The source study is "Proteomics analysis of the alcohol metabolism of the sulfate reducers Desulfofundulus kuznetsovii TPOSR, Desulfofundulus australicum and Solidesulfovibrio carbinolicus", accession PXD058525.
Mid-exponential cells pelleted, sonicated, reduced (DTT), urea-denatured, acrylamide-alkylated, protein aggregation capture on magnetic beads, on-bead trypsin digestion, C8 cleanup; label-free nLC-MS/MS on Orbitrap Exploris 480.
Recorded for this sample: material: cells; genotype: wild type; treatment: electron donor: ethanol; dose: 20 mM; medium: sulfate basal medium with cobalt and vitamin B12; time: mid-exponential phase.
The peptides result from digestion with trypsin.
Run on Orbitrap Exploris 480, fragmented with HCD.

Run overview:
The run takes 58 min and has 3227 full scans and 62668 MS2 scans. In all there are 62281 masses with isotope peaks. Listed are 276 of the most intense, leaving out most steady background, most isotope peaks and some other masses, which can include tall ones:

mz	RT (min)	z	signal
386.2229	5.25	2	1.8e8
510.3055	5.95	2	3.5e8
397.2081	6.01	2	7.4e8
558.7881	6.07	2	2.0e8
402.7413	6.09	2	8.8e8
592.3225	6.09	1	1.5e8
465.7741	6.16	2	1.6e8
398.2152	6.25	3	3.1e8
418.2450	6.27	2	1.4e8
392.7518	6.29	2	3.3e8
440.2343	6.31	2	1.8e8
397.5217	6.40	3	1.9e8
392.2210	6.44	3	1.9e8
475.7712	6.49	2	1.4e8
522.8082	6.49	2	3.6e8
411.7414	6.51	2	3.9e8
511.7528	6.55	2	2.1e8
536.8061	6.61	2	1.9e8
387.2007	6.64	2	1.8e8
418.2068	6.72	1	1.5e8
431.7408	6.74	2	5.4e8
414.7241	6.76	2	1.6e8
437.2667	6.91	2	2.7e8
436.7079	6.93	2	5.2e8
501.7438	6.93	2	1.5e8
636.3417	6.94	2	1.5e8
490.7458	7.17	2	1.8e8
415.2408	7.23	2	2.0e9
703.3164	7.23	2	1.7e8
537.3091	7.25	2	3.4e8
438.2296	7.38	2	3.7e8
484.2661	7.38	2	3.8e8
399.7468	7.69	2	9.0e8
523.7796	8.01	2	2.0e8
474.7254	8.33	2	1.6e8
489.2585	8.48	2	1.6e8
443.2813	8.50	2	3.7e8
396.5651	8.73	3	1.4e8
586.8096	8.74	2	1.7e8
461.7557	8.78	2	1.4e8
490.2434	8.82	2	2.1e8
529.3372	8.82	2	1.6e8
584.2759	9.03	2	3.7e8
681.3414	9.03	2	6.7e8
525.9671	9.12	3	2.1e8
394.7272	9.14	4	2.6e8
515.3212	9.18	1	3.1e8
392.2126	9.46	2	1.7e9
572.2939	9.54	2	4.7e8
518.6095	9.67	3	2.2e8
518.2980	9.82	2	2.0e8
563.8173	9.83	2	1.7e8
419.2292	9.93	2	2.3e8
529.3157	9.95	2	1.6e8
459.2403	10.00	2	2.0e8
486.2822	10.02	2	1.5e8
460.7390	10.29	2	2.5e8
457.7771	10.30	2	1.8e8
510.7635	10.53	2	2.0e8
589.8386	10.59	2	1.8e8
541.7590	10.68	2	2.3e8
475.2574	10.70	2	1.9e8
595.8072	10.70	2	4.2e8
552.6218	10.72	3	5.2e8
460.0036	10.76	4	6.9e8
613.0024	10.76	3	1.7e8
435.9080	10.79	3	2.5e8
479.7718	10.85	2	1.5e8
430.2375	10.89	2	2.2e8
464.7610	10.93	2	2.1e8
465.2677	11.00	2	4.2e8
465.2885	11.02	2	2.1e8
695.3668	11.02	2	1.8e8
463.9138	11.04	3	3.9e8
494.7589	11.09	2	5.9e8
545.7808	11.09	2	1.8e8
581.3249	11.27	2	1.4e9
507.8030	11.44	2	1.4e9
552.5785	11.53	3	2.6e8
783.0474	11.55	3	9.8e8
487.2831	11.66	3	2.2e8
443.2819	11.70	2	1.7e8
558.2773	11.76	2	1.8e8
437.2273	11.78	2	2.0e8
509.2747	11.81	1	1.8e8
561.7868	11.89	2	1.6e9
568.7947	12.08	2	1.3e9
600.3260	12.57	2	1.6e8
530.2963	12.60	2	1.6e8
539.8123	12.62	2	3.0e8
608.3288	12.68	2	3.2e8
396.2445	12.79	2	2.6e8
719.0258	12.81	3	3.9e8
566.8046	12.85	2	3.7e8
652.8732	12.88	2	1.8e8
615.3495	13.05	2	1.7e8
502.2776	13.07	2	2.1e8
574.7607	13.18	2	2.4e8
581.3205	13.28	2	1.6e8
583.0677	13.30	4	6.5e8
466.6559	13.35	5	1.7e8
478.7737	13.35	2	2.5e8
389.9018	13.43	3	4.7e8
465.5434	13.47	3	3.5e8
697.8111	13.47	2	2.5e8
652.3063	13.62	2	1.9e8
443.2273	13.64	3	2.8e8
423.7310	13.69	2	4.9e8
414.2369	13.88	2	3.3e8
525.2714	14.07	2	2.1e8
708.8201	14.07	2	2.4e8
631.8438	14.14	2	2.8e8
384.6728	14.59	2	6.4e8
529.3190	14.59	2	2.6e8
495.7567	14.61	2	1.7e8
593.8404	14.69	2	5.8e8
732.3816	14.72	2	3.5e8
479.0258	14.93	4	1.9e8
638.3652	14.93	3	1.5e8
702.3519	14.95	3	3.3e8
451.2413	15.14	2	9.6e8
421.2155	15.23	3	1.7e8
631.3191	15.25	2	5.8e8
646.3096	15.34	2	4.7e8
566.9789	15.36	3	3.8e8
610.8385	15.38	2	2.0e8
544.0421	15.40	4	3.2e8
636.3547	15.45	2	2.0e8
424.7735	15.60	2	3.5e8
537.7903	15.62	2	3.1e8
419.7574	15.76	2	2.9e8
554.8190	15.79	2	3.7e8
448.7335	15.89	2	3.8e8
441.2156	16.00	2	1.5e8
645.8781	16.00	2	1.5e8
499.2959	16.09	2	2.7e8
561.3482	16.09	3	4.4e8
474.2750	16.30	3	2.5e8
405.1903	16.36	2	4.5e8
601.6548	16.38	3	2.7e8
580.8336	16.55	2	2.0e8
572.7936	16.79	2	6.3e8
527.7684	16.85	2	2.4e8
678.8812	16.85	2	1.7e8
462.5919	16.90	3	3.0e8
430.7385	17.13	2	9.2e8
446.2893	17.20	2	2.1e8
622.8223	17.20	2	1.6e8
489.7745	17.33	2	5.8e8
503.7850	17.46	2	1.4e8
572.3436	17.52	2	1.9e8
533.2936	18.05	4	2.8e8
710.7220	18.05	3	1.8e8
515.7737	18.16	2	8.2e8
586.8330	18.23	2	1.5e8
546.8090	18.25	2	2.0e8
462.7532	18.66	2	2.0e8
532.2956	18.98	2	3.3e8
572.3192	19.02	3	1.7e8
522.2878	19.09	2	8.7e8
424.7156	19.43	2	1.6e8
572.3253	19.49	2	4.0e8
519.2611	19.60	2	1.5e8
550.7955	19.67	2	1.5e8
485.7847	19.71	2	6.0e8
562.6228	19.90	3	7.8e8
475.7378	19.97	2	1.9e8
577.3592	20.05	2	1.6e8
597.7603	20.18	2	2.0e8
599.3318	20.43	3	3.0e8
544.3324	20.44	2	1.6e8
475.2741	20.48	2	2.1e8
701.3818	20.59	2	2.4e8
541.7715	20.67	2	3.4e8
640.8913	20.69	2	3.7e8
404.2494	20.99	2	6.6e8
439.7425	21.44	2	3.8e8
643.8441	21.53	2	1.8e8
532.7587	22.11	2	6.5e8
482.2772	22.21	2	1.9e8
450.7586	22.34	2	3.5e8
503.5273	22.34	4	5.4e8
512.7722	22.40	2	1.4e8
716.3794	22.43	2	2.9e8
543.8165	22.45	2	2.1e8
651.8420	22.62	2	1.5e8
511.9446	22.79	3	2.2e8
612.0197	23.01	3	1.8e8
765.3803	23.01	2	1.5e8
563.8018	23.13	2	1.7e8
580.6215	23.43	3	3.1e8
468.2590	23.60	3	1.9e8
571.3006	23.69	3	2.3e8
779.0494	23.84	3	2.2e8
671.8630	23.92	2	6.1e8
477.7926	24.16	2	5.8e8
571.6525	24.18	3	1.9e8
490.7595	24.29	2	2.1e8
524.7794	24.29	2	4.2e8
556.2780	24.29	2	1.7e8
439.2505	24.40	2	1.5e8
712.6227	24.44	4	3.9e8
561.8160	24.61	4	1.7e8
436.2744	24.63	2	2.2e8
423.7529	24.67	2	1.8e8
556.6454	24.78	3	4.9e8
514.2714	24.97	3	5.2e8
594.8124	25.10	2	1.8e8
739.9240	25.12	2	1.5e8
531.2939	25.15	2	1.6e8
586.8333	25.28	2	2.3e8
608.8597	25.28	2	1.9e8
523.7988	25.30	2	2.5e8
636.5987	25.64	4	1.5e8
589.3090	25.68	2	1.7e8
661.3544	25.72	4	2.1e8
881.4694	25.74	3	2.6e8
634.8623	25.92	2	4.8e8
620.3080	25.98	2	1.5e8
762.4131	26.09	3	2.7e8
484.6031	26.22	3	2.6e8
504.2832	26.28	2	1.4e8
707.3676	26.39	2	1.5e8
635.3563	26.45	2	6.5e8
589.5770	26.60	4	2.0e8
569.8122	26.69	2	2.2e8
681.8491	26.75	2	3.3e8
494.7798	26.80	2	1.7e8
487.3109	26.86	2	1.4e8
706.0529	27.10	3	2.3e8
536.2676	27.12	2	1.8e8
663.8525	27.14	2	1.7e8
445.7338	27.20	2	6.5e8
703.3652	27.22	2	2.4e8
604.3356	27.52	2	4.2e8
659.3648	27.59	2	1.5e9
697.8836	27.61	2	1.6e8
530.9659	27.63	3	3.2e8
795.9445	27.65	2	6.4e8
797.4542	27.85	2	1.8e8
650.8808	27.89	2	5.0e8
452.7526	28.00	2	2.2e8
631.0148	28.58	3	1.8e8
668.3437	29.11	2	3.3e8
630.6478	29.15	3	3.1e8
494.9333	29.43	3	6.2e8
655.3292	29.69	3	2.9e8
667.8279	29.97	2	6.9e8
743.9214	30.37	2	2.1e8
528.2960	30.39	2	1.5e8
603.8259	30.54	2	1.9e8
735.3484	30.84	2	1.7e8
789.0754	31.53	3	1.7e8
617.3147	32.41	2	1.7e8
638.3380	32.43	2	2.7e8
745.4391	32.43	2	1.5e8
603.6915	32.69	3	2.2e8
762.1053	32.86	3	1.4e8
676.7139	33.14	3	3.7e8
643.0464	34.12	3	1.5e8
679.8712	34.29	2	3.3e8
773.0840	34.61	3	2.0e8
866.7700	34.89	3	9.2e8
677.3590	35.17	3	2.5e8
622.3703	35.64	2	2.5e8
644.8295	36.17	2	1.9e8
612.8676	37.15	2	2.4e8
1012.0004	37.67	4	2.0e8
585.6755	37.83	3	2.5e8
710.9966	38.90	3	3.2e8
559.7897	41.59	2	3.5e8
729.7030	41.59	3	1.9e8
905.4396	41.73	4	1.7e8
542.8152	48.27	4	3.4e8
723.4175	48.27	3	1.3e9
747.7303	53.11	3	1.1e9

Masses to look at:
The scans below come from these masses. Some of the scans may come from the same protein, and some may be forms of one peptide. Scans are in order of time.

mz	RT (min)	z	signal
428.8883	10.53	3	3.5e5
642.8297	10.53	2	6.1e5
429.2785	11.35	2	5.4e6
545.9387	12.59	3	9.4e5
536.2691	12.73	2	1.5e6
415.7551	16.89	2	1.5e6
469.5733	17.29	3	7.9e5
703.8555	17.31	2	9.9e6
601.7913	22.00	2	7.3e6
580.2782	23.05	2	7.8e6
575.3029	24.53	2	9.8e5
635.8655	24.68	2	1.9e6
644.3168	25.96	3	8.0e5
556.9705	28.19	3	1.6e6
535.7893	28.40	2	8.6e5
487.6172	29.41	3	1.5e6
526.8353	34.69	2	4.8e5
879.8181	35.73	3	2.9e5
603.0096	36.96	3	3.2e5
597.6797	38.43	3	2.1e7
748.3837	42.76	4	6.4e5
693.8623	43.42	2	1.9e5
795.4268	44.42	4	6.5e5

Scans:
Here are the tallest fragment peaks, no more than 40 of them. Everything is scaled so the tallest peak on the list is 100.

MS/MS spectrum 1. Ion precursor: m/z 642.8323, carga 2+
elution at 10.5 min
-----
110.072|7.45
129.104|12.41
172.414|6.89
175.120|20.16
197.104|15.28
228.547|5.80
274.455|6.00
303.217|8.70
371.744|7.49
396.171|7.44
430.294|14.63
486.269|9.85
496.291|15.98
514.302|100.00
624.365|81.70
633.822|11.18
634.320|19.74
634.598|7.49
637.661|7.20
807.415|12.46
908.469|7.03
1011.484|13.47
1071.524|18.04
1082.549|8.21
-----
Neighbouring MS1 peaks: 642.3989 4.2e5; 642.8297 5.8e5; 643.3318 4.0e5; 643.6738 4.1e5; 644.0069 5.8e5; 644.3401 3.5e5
Top hit: GRYTGAAGYNVR
Probability correct: 0.90
Fragment matches:
y(1)	175.120
b(2)-NH3	197.104
parent-H2O^2+	633.822
parent-NH3^2+	634.320
y(8)	807.415
y(9)	908.469
b(10)	1011.484
y(10)	1071.524

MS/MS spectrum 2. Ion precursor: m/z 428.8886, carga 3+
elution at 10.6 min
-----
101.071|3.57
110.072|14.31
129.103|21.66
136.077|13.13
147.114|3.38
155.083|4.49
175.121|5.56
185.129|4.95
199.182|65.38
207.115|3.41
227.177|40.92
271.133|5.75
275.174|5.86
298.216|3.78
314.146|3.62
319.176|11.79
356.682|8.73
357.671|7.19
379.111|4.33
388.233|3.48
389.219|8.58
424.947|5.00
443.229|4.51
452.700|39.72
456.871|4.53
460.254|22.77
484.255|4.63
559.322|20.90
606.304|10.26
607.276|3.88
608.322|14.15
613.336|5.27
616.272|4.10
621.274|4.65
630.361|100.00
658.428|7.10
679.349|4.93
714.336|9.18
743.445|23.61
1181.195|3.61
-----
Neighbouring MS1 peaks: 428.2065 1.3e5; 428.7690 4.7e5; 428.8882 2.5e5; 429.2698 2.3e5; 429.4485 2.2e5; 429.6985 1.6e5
Top hit: GRYTGAAGYNVR
Probability correct: 0.75
Fragment matches:
imm(Y)	136.077
y(1)	175.121
y(3)	388.233
b(6)	606.304
y(5)	608.322
y(6)	679.349
Apparently also in the isolation window: ILAVANQK (2+), giving y(1) 147.114, b(2) 227.177, y(2) 275.174, b(3) 298.216, y(3) 389.219, y(4) 460.254, y(5) 559.322, y(6) 630.361, y(7) 743.445

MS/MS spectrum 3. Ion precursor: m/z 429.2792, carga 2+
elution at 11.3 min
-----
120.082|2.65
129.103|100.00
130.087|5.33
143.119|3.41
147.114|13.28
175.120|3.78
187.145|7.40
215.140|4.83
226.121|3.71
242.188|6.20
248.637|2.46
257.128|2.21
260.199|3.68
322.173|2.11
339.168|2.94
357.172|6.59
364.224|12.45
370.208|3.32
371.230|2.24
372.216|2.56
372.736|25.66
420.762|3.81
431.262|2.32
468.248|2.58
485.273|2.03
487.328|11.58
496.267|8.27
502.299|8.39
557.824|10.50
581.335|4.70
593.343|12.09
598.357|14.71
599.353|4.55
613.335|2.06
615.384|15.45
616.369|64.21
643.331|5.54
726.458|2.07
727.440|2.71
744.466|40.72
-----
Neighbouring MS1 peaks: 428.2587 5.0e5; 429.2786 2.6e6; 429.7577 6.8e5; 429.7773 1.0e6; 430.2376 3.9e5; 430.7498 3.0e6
Top hit: IKELNLK
Probability correct: 0.65
Fragment matches:
y(1)-H2O	129.103
y(1)-NH3	130.087
y(1)	147.114
b(2)	242.188
y(2)	260.199
y(6)-NH3^2+	364.224
b(3)	371.230
y(6)^2+	372.736
parent-NH3^2+	420.762
int. KELN	485.273
y(4)	487.328
b(5)-NH3	581.335
b(5)	598.357
y(5)	616.369
y(6)-H2O	726.458
y(6)-NH3	727.440
y(6)	744.466

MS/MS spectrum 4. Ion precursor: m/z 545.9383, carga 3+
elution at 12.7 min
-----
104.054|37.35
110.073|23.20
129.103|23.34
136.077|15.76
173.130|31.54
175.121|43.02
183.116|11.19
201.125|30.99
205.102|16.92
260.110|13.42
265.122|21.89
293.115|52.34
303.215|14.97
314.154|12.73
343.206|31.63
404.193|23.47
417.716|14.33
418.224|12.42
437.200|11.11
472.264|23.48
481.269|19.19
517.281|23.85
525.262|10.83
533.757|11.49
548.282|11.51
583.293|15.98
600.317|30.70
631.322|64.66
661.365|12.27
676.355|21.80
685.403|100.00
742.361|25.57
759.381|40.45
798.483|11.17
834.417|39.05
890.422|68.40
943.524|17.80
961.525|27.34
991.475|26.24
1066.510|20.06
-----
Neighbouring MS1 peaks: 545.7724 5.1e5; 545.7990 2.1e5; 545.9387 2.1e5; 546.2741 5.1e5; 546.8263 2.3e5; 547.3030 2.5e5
Top hit: VGENAVMTPHPGEAAR
Probability correct: 0.90
Fragment matches:
imm(M)	104.054
imm(H)	110.073
a(2)	129.103
y(1)	175.121
y(8)^2+	417.716
y(10)^2+	533.757
y(11)^2+	583.293
y(6)	600.317
y(8)	834.417
y(10)	1066.510

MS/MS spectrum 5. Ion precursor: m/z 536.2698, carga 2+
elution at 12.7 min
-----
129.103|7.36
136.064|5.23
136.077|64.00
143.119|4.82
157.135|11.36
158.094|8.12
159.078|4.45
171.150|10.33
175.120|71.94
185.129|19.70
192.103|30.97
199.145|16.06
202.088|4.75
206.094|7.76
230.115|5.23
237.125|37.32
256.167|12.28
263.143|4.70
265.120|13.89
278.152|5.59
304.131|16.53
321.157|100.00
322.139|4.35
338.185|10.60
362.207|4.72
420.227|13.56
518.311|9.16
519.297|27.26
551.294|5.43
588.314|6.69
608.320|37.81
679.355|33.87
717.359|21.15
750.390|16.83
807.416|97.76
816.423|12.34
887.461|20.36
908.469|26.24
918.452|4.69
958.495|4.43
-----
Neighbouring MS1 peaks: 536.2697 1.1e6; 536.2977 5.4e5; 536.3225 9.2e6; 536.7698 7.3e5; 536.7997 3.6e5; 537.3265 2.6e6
Relative to scan 1, the neutral mass is about 213.12 Da lighter. Recurring here: scan 1's y(1), y(8) and y(9).
Top hit: YTGAAGYNVR
Probability correct: 0.99
Fragment matches:
imm(Y)	136.077
y(1)-NH3	158.094
int. TG	159.078
y(1)	175.120
int. TGA	230.115
a(2)	237.125
b(2)	265.120
b(3)-H2O	304.131
b(3)	322.139
y(4)	551.294
y(5)	608.320
y(6)	679.355
y(7)	750.390
y(8)	807.416
y(9)	908.469
Apparently also in the isolation window: LAAVEARVEN (2+), giving b(2) 185.129, b(3) 256.167, y(5) 588.314, y(6) 717.359, y(7) 816.423, y(8) 887.461, y(9) 958.495

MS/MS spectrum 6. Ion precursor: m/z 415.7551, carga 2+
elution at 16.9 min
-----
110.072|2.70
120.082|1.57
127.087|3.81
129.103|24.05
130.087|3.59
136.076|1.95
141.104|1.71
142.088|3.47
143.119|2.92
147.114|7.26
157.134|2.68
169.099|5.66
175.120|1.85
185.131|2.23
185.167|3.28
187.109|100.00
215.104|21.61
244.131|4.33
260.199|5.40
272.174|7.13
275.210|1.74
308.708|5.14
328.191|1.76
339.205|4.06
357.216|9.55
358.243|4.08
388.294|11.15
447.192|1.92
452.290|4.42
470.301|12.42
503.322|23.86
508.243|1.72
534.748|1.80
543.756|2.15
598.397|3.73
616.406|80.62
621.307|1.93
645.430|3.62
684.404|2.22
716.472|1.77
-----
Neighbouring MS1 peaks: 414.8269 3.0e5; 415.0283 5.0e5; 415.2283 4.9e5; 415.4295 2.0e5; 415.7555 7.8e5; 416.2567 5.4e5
Top hit: DVLDKLK
Probability correct: 0.99
Fragment matches:
y(1)-H2O	129.103
y(1)-NH3	130.087
y(1)	147.114
a(2)	187.109
b(2)	215.104
int. DK	244.131
y(2)	260.199
y(5)^2+	308.708
b(3)	328.191
int. LDK	357.216
y(6)^2+	358.243
y(3)	388.294
int. LDKL	470.301
y(4)	503.322
y(5)-H2O	598.397
y(5)	616.406
b(6)	684.404

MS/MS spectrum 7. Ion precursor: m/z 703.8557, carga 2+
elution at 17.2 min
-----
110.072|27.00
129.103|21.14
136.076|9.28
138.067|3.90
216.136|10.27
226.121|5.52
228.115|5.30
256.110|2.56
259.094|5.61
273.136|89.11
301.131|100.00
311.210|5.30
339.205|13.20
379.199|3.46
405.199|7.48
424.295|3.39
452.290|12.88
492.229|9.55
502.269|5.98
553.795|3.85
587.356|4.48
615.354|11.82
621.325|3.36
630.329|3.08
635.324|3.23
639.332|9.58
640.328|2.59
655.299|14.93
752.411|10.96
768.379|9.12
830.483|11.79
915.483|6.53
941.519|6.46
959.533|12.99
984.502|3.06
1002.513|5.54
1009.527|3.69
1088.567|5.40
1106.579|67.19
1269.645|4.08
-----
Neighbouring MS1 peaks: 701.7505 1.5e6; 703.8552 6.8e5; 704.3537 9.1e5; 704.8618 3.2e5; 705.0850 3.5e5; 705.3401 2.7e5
Top hit: HYPGAIIYSKEE
Probability correct: 0.99
Fragment matches:
imm(H)	110.072
imm(Y)	136.076
int. SK	216.136
int. PGA	226.121
y(2)-H2O	259.094
a(2)	273.136
b(2)	301.131
int. PGAI	339.205
int. YSK	379.199
y(3)	405.199
int. PGAII	452.290
y(4)	492.229
y(10)^2+	553.795
int. PGAIIY	615.354
b(6)-H2O	621.325
b(11)^2+	630.329
y(11)^2+	635.324
b(6)	639.332
y(5)	655.299
b(7)	752.411
y(6)	768.379
b(8)	915.483
b(9)-H2O	984.502
b(9)	1002.513
y(9)	1009.527
y(10)-H2O	1088.567
y(10)	1106.579
y(11)	1269.645

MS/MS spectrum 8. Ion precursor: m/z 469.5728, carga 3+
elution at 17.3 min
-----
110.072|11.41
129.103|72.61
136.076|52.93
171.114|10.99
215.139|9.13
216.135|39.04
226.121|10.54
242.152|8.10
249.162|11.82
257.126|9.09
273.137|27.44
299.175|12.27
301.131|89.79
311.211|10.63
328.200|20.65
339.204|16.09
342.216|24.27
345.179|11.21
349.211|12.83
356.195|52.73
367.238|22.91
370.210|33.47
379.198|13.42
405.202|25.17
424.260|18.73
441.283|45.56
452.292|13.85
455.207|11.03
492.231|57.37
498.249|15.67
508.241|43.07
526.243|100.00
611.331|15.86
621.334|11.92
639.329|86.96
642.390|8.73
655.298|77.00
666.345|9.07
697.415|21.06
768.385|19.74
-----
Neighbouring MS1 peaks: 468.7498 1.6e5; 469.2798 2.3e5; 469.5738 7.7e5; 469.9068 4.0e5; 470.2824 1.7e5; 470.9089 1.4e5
The same neutral mass as scan 7, in a different charge state and at about the same time. Shared peaks include scan 7's b(2), b(6), y(3), y(4), y(5) and y(6).
Top hit: HYPGAIIYSKEE
Probability correct: 0.99
Fragment matches:
imm(H)	110.072
imm(Y)	136.076
int. SK	216.135
int. PGA	226.121
int. GAI	242.152
a(2)	273.137
b(2)	301.131
int. PGAI	339.204
int. SKE	345.179
int. YSK	379.198
y(3)	405.202
int. PGAII	452.292
b(4)	455.207
y(4)	492.231
a(5)	498.249
int. YSKE	508.241
b(5)	526.243
a(6)	611.331
b(6)	639.329
y(5)	655.298
y(6)	768.385

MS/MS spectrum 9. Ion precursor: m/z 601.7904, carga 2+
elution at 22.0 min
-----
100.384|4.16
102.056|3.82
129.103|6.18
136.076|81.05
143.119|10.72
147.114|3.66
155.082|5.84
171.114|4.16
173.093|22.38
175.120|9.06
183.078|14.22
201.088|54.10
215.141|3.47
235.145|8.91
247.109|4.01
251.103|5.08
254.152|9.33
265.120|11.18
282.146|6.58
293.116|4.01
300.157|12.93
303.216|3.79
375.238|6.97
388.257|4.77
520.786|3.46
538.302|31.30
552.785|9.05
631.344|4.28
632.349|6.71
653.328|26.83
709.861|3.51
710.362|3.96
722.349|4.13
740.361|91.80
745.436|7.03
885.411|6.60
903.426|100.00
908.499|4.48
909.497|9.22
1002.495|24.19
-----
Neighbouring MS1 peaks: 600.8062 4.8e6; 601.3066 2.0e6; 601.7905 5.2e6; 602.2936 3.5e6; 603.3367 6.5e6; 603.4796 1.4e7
Top hit: EAVYSDYSLR
Probability correct: 0.99
Fragment matches:
a(1)	102.056
imm(Y)	136.076
int. AV-CO	143.119
int. AV	171.114
a(2)	173.093
y(1)	175.120
b(2)-H2O	183.078
b(2)	201.088
int. YS	251.103
b(3)-H2O	282.146
b(3)	300.157
y(3)	375.238
y(4)	538.302
y(5)	653.328
y(6)-H2O	722.349
y(6)	740.361
y(7)-H2O	885.411
y(7)	903.426
y(8)	1002.495

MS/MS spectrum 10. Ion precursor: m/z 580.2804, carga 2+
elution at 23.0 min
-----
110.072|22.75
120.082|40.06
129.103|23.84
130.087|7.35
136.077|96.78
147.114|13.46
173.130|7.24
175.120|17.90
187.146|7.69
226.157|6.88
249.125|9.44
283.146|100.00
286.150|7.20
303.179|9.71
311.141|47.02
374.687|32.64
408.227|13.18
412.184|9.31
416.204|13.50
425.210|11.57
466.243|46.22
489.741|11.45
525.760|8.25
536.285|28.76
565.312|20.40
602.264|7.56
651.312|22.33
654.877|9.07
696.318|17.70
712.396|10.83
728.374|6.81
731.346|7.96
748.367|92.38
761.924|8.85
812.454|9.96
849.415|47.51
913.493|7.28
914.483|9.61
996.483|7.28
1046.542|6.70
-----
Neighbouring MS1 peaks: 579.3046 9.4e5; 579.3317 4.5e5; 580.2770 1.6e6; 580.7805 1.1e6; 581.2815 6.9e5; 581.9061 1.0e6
Top hit: YFTPDGANFK
Probability correct: 0.99
Fragment matches:
imm(F)	120.082
y(1)-H2O	129.103
y(1)-NH3	130.087
imm(Y)	136.077
y(1)	147.114
int. FT	249.125
a(2)	283.146
b(2)	311.141
y(7)^2+	374.687
y(3)	408.227
b(3)	412.184
y(8)-H2O^2+	416.204
y(8)^2+	425.210
y(9)-H2O^2+	489.741
y(5)	536.285
int. PDGANF	602.264
y(6)	651.312
y(7)-NH3	731.346
y(7)	748.367
y(8)	849.415
y(9)	996.483

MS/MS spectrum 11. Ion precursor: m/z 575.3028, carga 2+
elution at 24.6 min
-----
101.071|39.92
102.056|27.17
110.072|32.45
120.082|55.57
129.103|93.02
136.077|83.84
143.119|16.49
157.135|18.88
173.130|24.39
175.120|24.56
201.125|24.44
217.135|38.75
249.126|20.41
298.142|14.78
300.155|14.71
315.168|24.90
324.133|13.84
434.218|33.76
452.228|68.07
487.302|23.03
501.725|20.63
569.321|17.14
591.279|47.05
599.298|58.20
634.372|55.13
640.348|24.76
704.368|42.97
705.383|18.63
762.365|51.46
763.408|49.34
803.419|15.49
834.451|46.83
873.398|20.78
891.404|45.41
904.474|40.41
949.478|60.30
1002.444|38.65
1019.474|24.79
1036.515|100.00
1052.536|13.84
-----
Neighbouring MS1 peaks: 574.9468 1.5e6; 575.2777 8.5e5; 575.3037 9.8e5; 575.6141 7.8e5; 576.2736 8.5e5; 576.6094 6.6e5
Top hit: ISDAEFAQLR
Probability correct: 0.99
Fragment matches:
imm(Q)	101.071
imm(E)	102.056
imm(F)	120.082
a(2)	173.130
y(1)	175.120
b(2)	201.125
b(3)-H2O	298.142
y(4)	487.302
y(5)	634.372
y(6)	763.408
y(7)	834.451
y(8)	949.478
y(9)-NH3	1019.474
y(9)	1036.515

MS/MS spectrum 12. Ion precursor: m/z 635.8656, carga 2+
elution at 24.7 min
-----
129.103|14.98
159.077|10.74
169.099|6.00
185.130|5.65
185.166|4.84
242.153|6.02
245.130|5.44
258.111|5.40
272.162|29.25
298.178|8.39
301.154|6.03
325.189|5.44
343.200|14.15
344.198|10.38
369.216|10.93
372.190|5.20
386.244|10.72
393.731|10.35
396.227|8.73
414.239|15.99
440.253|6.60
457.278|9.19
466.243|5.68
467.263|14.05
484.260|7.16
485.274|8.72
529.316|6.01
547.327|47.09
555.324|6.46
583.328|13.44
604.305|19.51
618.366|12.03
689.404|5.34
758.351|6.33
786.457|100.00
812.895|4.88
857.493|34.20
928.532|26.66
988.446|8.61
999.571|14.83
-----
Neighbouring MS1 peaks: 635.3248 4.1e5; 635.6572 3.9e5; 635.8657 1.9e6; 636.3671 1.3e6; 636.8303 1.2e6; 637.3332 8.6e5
Top hit: TGLAAAPAAPFVGK
Probability correct: 0.99
Fragment matches:
y(1)-H2O	129.103
b(2)	159.077
int. AP	169.099
int. LA	185.130
int. GLA	242.153
int. PF	245.130
b(3)	272.162
b(4)-H2O	325.189
b(4)	343.200
int. PFV	344.198
a(5)	386.244
y(8)^2+	393.731
b(5)-H2O	396.227
b(5)	414.239
a(6)	457.278
b(6)-H2O	467.263
int. PAAPF	484.260
b(6)	485.274
y(5)	547.327
int. PAAPFV	583.328
y(6)	618.366
y(7)	689.404
y(8)	786.457
y(9)	857.493
y(10)	928.532
y(11)	999.571

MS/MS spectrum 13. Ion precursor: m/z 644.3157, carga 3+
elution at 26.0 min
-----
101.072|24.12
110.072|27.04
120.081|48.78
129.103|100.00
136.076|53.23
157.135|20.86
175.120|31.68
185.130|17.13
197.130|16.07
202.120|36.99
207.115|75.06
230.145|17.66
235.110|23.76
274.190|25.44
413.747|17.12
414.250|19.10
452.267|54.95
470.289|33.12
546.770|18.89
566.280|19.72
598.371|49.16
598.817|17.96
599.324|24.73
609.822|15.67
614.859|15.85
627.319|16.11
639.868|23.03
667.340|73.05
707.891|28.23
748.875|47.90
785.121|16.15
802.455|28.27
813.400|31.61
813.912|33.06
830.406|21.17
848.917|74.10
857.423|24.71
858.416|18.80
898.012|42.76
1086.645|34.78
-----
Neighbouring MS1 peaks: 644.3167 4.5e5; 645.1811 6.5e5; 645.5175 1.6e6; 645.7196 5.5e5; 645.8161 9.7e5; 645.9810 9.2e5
Top hit: SFAEYHAFLQYDAGRR
Probability correct: 0.90
Fragment matches:
imm(Q)	101.072
imm(H)	110.072
imm(F)	120.081
imm(Y)	136.076
y(1)	175.120
a(2)	207.115
y(4)^2+	230.145
b(2)	235.110
y(14)^3+	566.280
y(10)^2+	598.817
y(10)^2+ 13C	599.324
y(11)^2+	667.340
y(12)^2+	748.875
y(13)^2+	813.400
y(14)^2+	848.917

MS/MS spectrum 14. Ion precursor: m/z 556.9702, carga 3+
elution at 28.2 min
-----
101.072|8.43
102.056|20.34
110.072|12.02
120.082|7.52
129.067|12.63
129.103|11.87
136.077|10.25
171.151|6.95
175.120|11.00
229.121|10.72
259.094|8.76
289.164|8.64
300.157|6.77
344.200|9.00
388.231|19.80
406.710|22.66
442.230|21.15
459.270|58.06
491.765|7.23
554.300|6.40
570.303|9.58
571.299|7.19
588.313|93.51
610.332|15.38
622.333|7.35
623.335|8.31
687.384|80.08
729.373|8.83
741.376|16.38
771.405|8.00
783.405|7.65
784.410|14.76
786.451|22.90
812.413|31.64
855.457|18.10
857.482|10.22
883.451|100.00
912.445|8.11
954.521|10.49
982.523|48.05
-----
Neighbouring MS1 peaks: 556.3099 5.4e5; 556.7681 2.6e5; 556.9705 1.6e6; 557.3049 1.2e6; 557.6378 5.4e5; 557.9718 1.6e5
Top hit: GALRPDMAAVVEAVNR
Probability correct: 0.99
Fragment matches:
a(2)	101.072
imm(E)	102.056
b(2)	129.067
y(1)	175.120
int. VE	229.121
y(2)	289.164
int. VEA	300.157
y(6)^2+	344.200
y(3)	388.231
b(8)^2+	406.710
b(9)^2+	442.230
y(4)	459.270
b(10)^2+	491.765
y(5)-H2O	570.303
y(5)	588.313
b(6)	610.332
y(6)	687.384
b(7)	741.376
y(7)	786.451
b(8)	812.413
a(9)	855.457
y(8)	857.482
b(9)	883.451
a(10)	954.521
b(10)	982.523

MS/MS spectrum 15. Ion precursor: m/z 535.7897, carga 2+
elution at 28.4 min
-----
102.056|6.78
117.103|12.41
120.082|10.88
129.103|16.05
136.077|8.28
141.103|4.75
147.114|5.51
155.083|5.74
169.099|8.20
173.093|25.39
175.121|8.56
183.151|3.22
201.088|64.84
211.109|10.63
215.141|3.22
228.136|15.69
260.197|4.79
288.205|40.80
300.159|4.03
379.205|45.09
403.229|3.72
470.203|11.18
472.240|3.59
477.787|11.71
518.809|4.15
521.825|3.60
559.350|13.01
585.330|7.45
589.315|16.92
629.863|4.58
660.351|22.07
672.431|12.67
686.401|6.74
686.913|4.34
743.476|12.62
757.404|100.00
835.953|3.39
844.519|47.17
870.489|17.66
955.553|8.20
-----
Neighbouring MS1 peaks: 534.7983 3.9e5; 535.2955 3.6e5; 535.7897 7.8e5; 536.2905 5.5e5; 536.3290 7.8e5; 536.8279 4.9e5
Top hit: AELPAWDIR
Probability correct: 0.99
Fragment matches:
imm(E)	102.056
int. PA-CO	141.103
int. PA	169.099
a(2)	173.093
y(1)	175.121
b(2)	201.088
y(2)	288.205
y(6)^2+	379.205
y(3)	403.229
int. PAWD	470.203
y(4)	589.315
y(5)	660.351
y(6)	757.404
y(7)	870.489
Apparently also in the isolation window: VQTAIGELLK (2+), giving y(1) 147.114, b(2) 228.136, y(2) 260.197, y(5) 559.350, y(6) 672.431, y(7) 743.476, y(8) 844.519

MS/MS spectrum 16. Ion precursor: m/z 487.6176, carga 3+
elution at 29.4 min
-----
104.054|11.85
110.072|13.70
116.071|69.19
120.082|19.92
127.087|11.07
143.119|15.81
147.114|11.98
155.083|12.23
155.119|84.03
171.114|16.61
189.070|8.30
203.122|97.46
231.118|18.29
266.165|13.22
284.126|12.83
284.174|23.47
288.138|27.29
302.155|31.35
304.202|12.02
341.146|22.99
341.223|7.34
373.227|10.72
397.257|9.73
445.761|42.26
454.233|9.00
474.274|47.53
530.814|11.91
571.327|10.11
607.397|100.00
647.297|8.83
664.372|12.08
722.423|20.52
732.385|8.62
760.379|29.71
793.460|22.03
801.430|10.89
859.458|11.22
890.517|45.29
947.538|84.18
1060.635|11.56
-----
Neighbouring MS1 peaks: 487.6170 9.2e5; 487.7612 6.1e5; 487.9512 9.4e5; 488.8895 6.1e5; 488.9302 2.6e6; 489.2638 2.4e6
Top hit: VMGLIGPADPLLHK
Probability correct: 0.99
Fragment matches:
imm(M)	104.054
imm(H)	110.072
int. GP-CO	127.087
int. GL-CO	143.119
y(1)	147.114
int. GP	155.083
int. GL	171.114
int. MG	189.070
a(2)	203.122
b(2)	231.118
y(2)-H2O	266.165
int. PAD	284.126
y(2)	284.174
b(3)	288.138
int. MGL	302.155
y(5)^2+	304.202
int. GPAD	341.146
int. GLIG	341.223
y(3)	397.257
y(8)^2+	445.761
y(9)^2+	474.274
y(10)^2+	530.814
b(6)	571.327
y(5)	607.397
y(6)	722.423
y(7)	793.460
y(8)	890.517
y(9)	947.538
y(10)	1060.635

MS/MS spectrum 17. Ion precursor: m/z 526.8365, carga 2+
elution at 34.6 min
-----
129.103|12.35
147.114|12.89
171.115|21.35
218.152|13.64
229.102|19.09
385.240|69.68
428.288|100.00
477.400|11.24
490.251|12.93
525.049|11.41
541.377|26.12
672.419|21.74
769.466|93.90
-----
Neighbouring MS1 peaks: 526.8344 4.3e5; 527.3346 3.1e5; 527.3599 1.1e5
Top hit: LGLPMIPLAK
Probability correct: 0.99
Fragment matches:
y(1)-H2O	129.103
y(1)	147.114
b(2)	171.115
y(2)	218.152
int. PM	229.102
y(7)^2+	385.240
y(4)	428.288
y(5)	541.377
y(6)	672.419
y(7)	769.466

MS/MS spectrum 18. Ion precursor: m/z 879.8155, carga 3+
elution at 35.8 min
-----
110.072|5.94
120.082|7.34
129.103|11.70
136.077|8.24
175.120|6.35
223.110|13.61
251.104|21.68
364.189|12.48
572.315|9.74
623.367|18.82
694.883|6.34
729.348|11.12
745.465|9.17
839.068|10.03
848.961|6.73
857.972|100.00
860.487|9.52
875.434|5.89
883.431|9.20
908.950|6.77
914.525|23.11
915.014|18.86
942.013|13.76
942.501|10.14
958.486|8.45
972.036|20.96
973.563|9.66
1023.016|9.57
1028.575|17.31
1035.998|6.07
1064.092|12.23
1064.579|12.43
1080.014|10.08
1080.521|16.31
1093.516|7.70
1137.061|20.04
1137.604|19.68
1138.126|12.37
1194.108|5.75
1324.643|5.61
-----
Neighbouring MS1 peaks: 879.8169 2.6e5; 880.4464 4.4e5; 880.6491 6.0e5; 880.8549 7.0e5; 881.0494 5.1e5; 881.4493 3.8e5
Top hit: SYIFALDIPSGLDGLHGRPSPVAVR
Probability correct: 0.90
Fragment matches:
imm(H)	110.072
imm(F)	120.082
imm(Y)	136.077
y(1)	175.120
a(2)	223.110
b(2)	251.104
b(3)	364.189
y(12)^2+	623.367
y(17)-H2O^2+	848.961
y(17)^2+	857.972
y(18)^2+	914.525
y(19)^2+	972.036
y(20)^2+	1028.575
y(21)^2+	1064.092

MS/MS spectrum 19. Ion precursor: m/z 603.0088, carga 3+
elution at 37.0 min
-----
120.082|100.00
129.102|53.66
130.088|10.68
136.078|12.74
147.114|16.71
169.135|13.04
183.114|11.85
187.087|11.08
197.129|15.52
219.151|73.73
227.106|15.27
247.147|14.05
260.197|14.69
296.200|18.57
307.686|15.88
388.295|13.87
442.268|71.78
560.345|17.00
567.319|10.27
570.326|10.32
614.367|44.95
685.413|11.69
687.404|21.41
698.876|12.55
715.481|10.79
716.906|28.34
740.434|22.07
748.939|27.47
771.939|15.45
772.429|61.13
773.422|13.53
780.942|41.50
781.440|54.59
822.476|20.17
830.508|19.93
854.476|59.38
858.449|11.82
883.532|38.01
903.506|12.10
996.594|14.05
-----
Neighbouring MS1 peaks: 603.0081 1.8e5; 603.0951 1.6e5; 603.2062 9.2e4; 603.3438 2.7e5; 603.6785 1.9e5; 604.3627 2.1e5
Compared with scan 6, this peptide measures about 976.51 Da heavier. Recurring here: that scan's y(1), y(2) and y(3).
Top hit: VFQDM[Oxidation]VLKDVLDKLK
Probability correct: 0.99
Fragment matches:
imm(F)	120.082
y(1)-H2O	129.102
y(1)-NH3	130.088
y(1)	147.114
a(2)	219.151
b(2)	247.147
y(2)	260.197
y(3)	388.295
y(6)	715.481
y(12)^2+	716.906
y(13)-CH4SO^2+	748.939
y(13)-H2O^2+	771.939
y(13)-NH3^2+	772.429
y(13)^2+	780.942
y(13)^2+ 13C	781.440
y(14)-CH4SO^2+	822.476
y(7)	830.508
y(14)^2+	854.476

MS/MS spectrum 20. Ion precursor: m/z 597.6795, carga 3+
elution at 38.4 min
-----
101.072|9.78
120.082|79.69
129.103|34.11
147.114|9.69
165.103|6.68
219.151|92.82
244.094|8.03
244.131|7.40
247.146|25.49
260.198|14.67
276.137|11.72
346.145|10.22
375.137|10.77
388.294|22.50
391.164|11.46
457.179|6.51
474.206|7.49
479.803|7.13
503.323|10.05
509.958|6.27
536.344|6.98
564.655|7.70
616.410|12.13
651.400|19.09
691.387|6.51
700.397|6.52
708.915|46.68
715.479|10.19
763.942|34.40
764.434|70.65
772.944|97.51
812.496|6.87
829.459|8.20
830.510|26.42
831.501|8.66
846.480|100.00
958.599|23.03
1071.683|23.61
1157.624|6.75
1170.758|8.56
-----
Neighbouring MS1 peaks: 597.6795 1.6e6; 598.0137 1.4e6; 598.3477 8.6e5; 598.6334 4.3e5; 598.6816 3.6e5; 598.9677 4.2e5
Against scan 19, the neutral mass is about 15.99 Da lighter. The peaks in common include scan 19's b(2), y(1), y(2), y(3), y(6) and y(7). Moved by the same mass, divided by the ion's charge: that scan's y(12)^2+ to 708.915, y(13)^2+ to 772.944, y(14)^2+ to 846.480.
Top hit: VFQDMVLKDVLDKLK
Probability correct: 0.99
Fragment matches:
imm(Q)	101.072
imm(F)	120.082
y(1)-H2O	129.103
y(1)	147.114
a(2)	219.151
int. QD	244.094
int. KD	244.131
b(2)	247.146
y(2)	260.198
int. FQ	276.137
int. DMV	346.145
int. QDM	375.137
y(3)	388.294
int. FQD	391.164
int. QDMV	474.206
y(8)^2+	479.803
y(4)	503.323
y(9)^2+	536.344
y(14)^3+	564.655
y(5)	616.410
y(11)^2+	651.400
y(12)-NH3^2+	700.397
y(12)^2+	708.915
y(6)	715.479
y(13)-H2O^2+	763.942
y(13)-NH3^2+	764.434
y(13)^2+	772.944
y(7)-H2O	812.496
y(7)	830.510
y(14)^2+	846.480
y(8)	958.599
y(9)	1071.683
y(10)	1170.758

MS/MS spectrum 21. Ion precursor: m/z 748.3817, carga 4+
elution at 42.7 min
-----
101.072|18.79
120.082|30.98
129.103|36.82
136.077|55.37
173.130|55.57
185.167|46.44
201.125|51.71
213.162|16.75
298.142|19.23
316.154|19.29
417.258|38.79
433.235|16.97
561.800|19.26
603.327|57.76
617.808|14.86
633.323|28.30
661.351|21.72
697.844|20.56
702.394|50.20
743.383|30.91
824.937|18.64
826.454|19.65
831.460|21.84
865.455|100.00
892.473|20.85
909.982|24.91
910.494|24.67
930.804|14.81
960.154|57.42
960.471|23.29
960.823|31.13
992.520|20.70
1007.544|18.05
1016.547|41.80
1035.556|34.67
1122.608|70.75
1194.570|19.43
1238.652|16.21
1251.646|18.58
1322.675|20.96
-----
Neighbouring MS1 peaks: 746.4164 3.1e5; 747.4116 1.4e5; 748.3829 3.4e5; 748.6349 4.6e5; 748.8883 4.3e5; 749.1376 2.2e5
Top hit: ISDAEFAQLRDFIYAQSGIYVADNRK
Probability correct: 0.90
Fragment matches:
imm(Q)	101.072
imm(F)	120.082
y(1)-H2O	129.103
imm(Y)	136.077
a(2)	173.130
b(2)	201.125
b(3)-H2O	298.142
b(3)	316.154
y(3)	417.258
y(7)^2+	433.235
y(10)^2+	561.800
y(5)	603.327
y(12)^2+	661.351
y(6)	702.394
y(7)	865.455
y(23)^3+	892.473
y(24)^3+	930.804
y(9)	1035.556
y(10)	1122.608

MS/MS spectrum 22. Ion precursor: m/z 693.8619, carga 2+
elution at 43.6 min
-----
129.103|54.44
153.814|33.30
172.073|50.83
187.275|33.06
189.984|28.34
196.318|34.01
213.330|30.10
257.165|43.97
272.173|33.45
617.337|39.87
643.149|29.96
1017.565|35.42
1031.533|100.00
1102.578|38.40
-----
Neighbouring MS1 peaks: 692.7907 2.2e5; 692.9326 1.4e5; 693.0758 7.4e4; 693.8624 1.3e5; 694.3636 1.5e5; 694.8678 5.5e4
Top hit: GNLASEIADMLPR
Probability correct: 0.90
Fragment matches:
b(2)	172.073
a(3)	257.165
y(2)	272.173
y(9)	1031.533
y(10)	1102.578

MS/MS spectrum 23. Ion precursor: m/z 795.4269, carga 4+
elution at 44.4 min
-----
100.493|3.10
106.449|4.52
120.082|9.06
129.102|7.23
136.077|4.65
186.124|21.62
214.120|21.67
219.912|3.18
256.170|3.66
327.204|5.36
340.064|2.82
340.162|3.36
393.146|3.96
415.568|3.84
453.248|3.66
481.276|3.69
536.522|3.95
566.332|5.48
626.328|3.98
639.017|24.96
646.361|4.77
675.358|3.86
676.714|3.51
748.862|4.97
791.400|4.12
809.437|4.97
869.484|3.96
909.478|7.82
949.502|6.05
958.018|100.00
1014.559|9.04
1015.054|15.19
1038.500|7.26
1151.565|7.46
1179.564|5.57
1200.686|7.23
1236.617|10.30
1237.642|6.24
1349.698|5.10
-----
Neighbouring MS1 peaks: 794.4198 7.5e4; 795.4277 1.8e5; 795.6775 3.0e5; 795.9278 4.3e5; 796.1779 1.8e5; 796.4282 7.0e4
Top hit: NVITAFYDNLLPGGQLLIGHSESLHNISR
Probability correct: 0.90
Fragment matches:
imm(F)	120.082
imm(Y)	136.077
a(2)	186.124
b(2)	214.120
b(3)	327.204
int. PGGQ	340.162
int. YDN	393.146
int. PGGQL	453.248
b(5)-H2O	481.276
int. PGGQLL	566.332
y(5)	626.328
y(18)^3+	639.017
b(6)	646.361
y(12)^2+	675.358
y(19)^3+	676.714
b(7)-H2O	791.400
y(7)-NH3	809.437
y(17)^2+	909.478
y(18)-NH3^2+	949.502
y(18)^2+	958.018
y(19)^2+	1014.559
y(19)^2+ 13C	1015.054
b(9)	1038.500
b(10)	1151.565
y(11)	1236.617
y(12)	1349.698

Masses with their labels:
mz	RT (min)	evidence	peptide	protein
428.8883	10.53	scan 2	GRYTGAAGYNVR (uncertain)	nnrD, if the peptide is right
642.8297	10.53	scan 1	GRYTGAAGYNVR	nnrD
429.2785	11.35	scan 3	IKELNLK (uncertain)	protein-glutamate O-methyltransferase (A0A4P6HNE5), if the peptide is right
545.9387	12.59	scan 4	VGENAVMTPHPGEAAR	nnrD
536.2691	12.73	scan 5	YTGAAGYNVR	nnrD
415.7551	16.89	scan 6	DVLDKLK	protein-glutamate O-methyltransferase (A0A4P6HNE5)
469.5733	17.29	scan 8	HYPGAIIYSKEE	protein-glutamate O-methyltransferase (A0A4P6HNE5)
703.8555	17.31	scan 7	HYPGAIIYSKEE	protein-glutamate O-methyltransferase (A0A4P6HNE5)
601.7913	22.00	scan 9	EAVYSDYSLR	protein-glutamate O-methyltransferase (A0A4P6HNE5)
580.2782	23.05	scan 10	YFTPDGANFK	protein-glutamate O-methyltransferase (A0A4P6HNE5)
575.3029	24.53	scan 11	ISDAEFAQLR	protein-glutamate O-methyltransferase (A0A4P6HNE5)
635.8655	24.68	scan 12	TGLAAAPAAPFVGK	nnrD
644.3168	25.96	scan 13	SFAEYHAFLQYDAGRR	protein-glutamate O-methyltransferase (A0A4P6HNE5)
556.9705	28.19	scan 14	GALRPDMAAVVEAVNR	nnrD
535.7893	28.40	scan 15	AELPAWDIR	protein-glutamate O-methyltransferase (A0A4P6HNE5)
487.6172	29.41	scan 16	VMGLIGPADPLLHK	nnrD
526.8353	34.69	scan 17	LGLPMIPLAK	nnrD
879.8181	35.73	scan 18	SYIFALDIPSGLDGLHGRPSPVAVR	nnrD
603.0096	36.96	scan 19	VFQDM[Oxidation]VLKDVLDKLK	protein-glutamate O-methyltransferase (A0A4P6HNE5)
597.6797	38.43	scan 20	VFQDMVLKDVLDKLK	protein-glutamate O-methyltransferase (A0A4P6HNE5)
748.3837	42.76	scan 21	ISDAEFAQLRDFIYAQSGIYVADNRK	protein-glutamate O-methyltransferase (A0A4P6HNE5)
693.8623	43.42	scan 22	GNLASEIADMLPR	nnrD
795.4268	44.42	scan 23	NVITAFYDNLLPGGQLLIGHSESLHNISR	protein-glutamate O-methyltransferase (A0A4P6HNE5)

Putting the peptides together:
- Scans 1, 4, 5, 12, 14, 16, 17, 18 and 22: 9 peptides of Bifunctional NAD(P)H-hydrate repair enzyme (nnrD, A0A4P6HJD6, Solidesulfovibrio carbinolicus). These scans cover residues 95-106, 111-120, 143-158, 163-187, 199-212, 239-252, 380-395 and 498-510 of its 514 residues. Scan 2 may belong here too.
- Scans 6, 7, 8, 9, 10, 11, 13, 15, 19, 20, 21 and 23: 10 peptides of protein-glutamate O-methyltransferase (C3Y92_05190, A0A4P6HNE5, Solidesulfovibrio carbinolicus). These scans cover residues 17-42, 60-75, 101-115, 148-156, 172-181, 191-200, 247-275 and 281-292 of its 292 residues. Scan 3 may belong here too.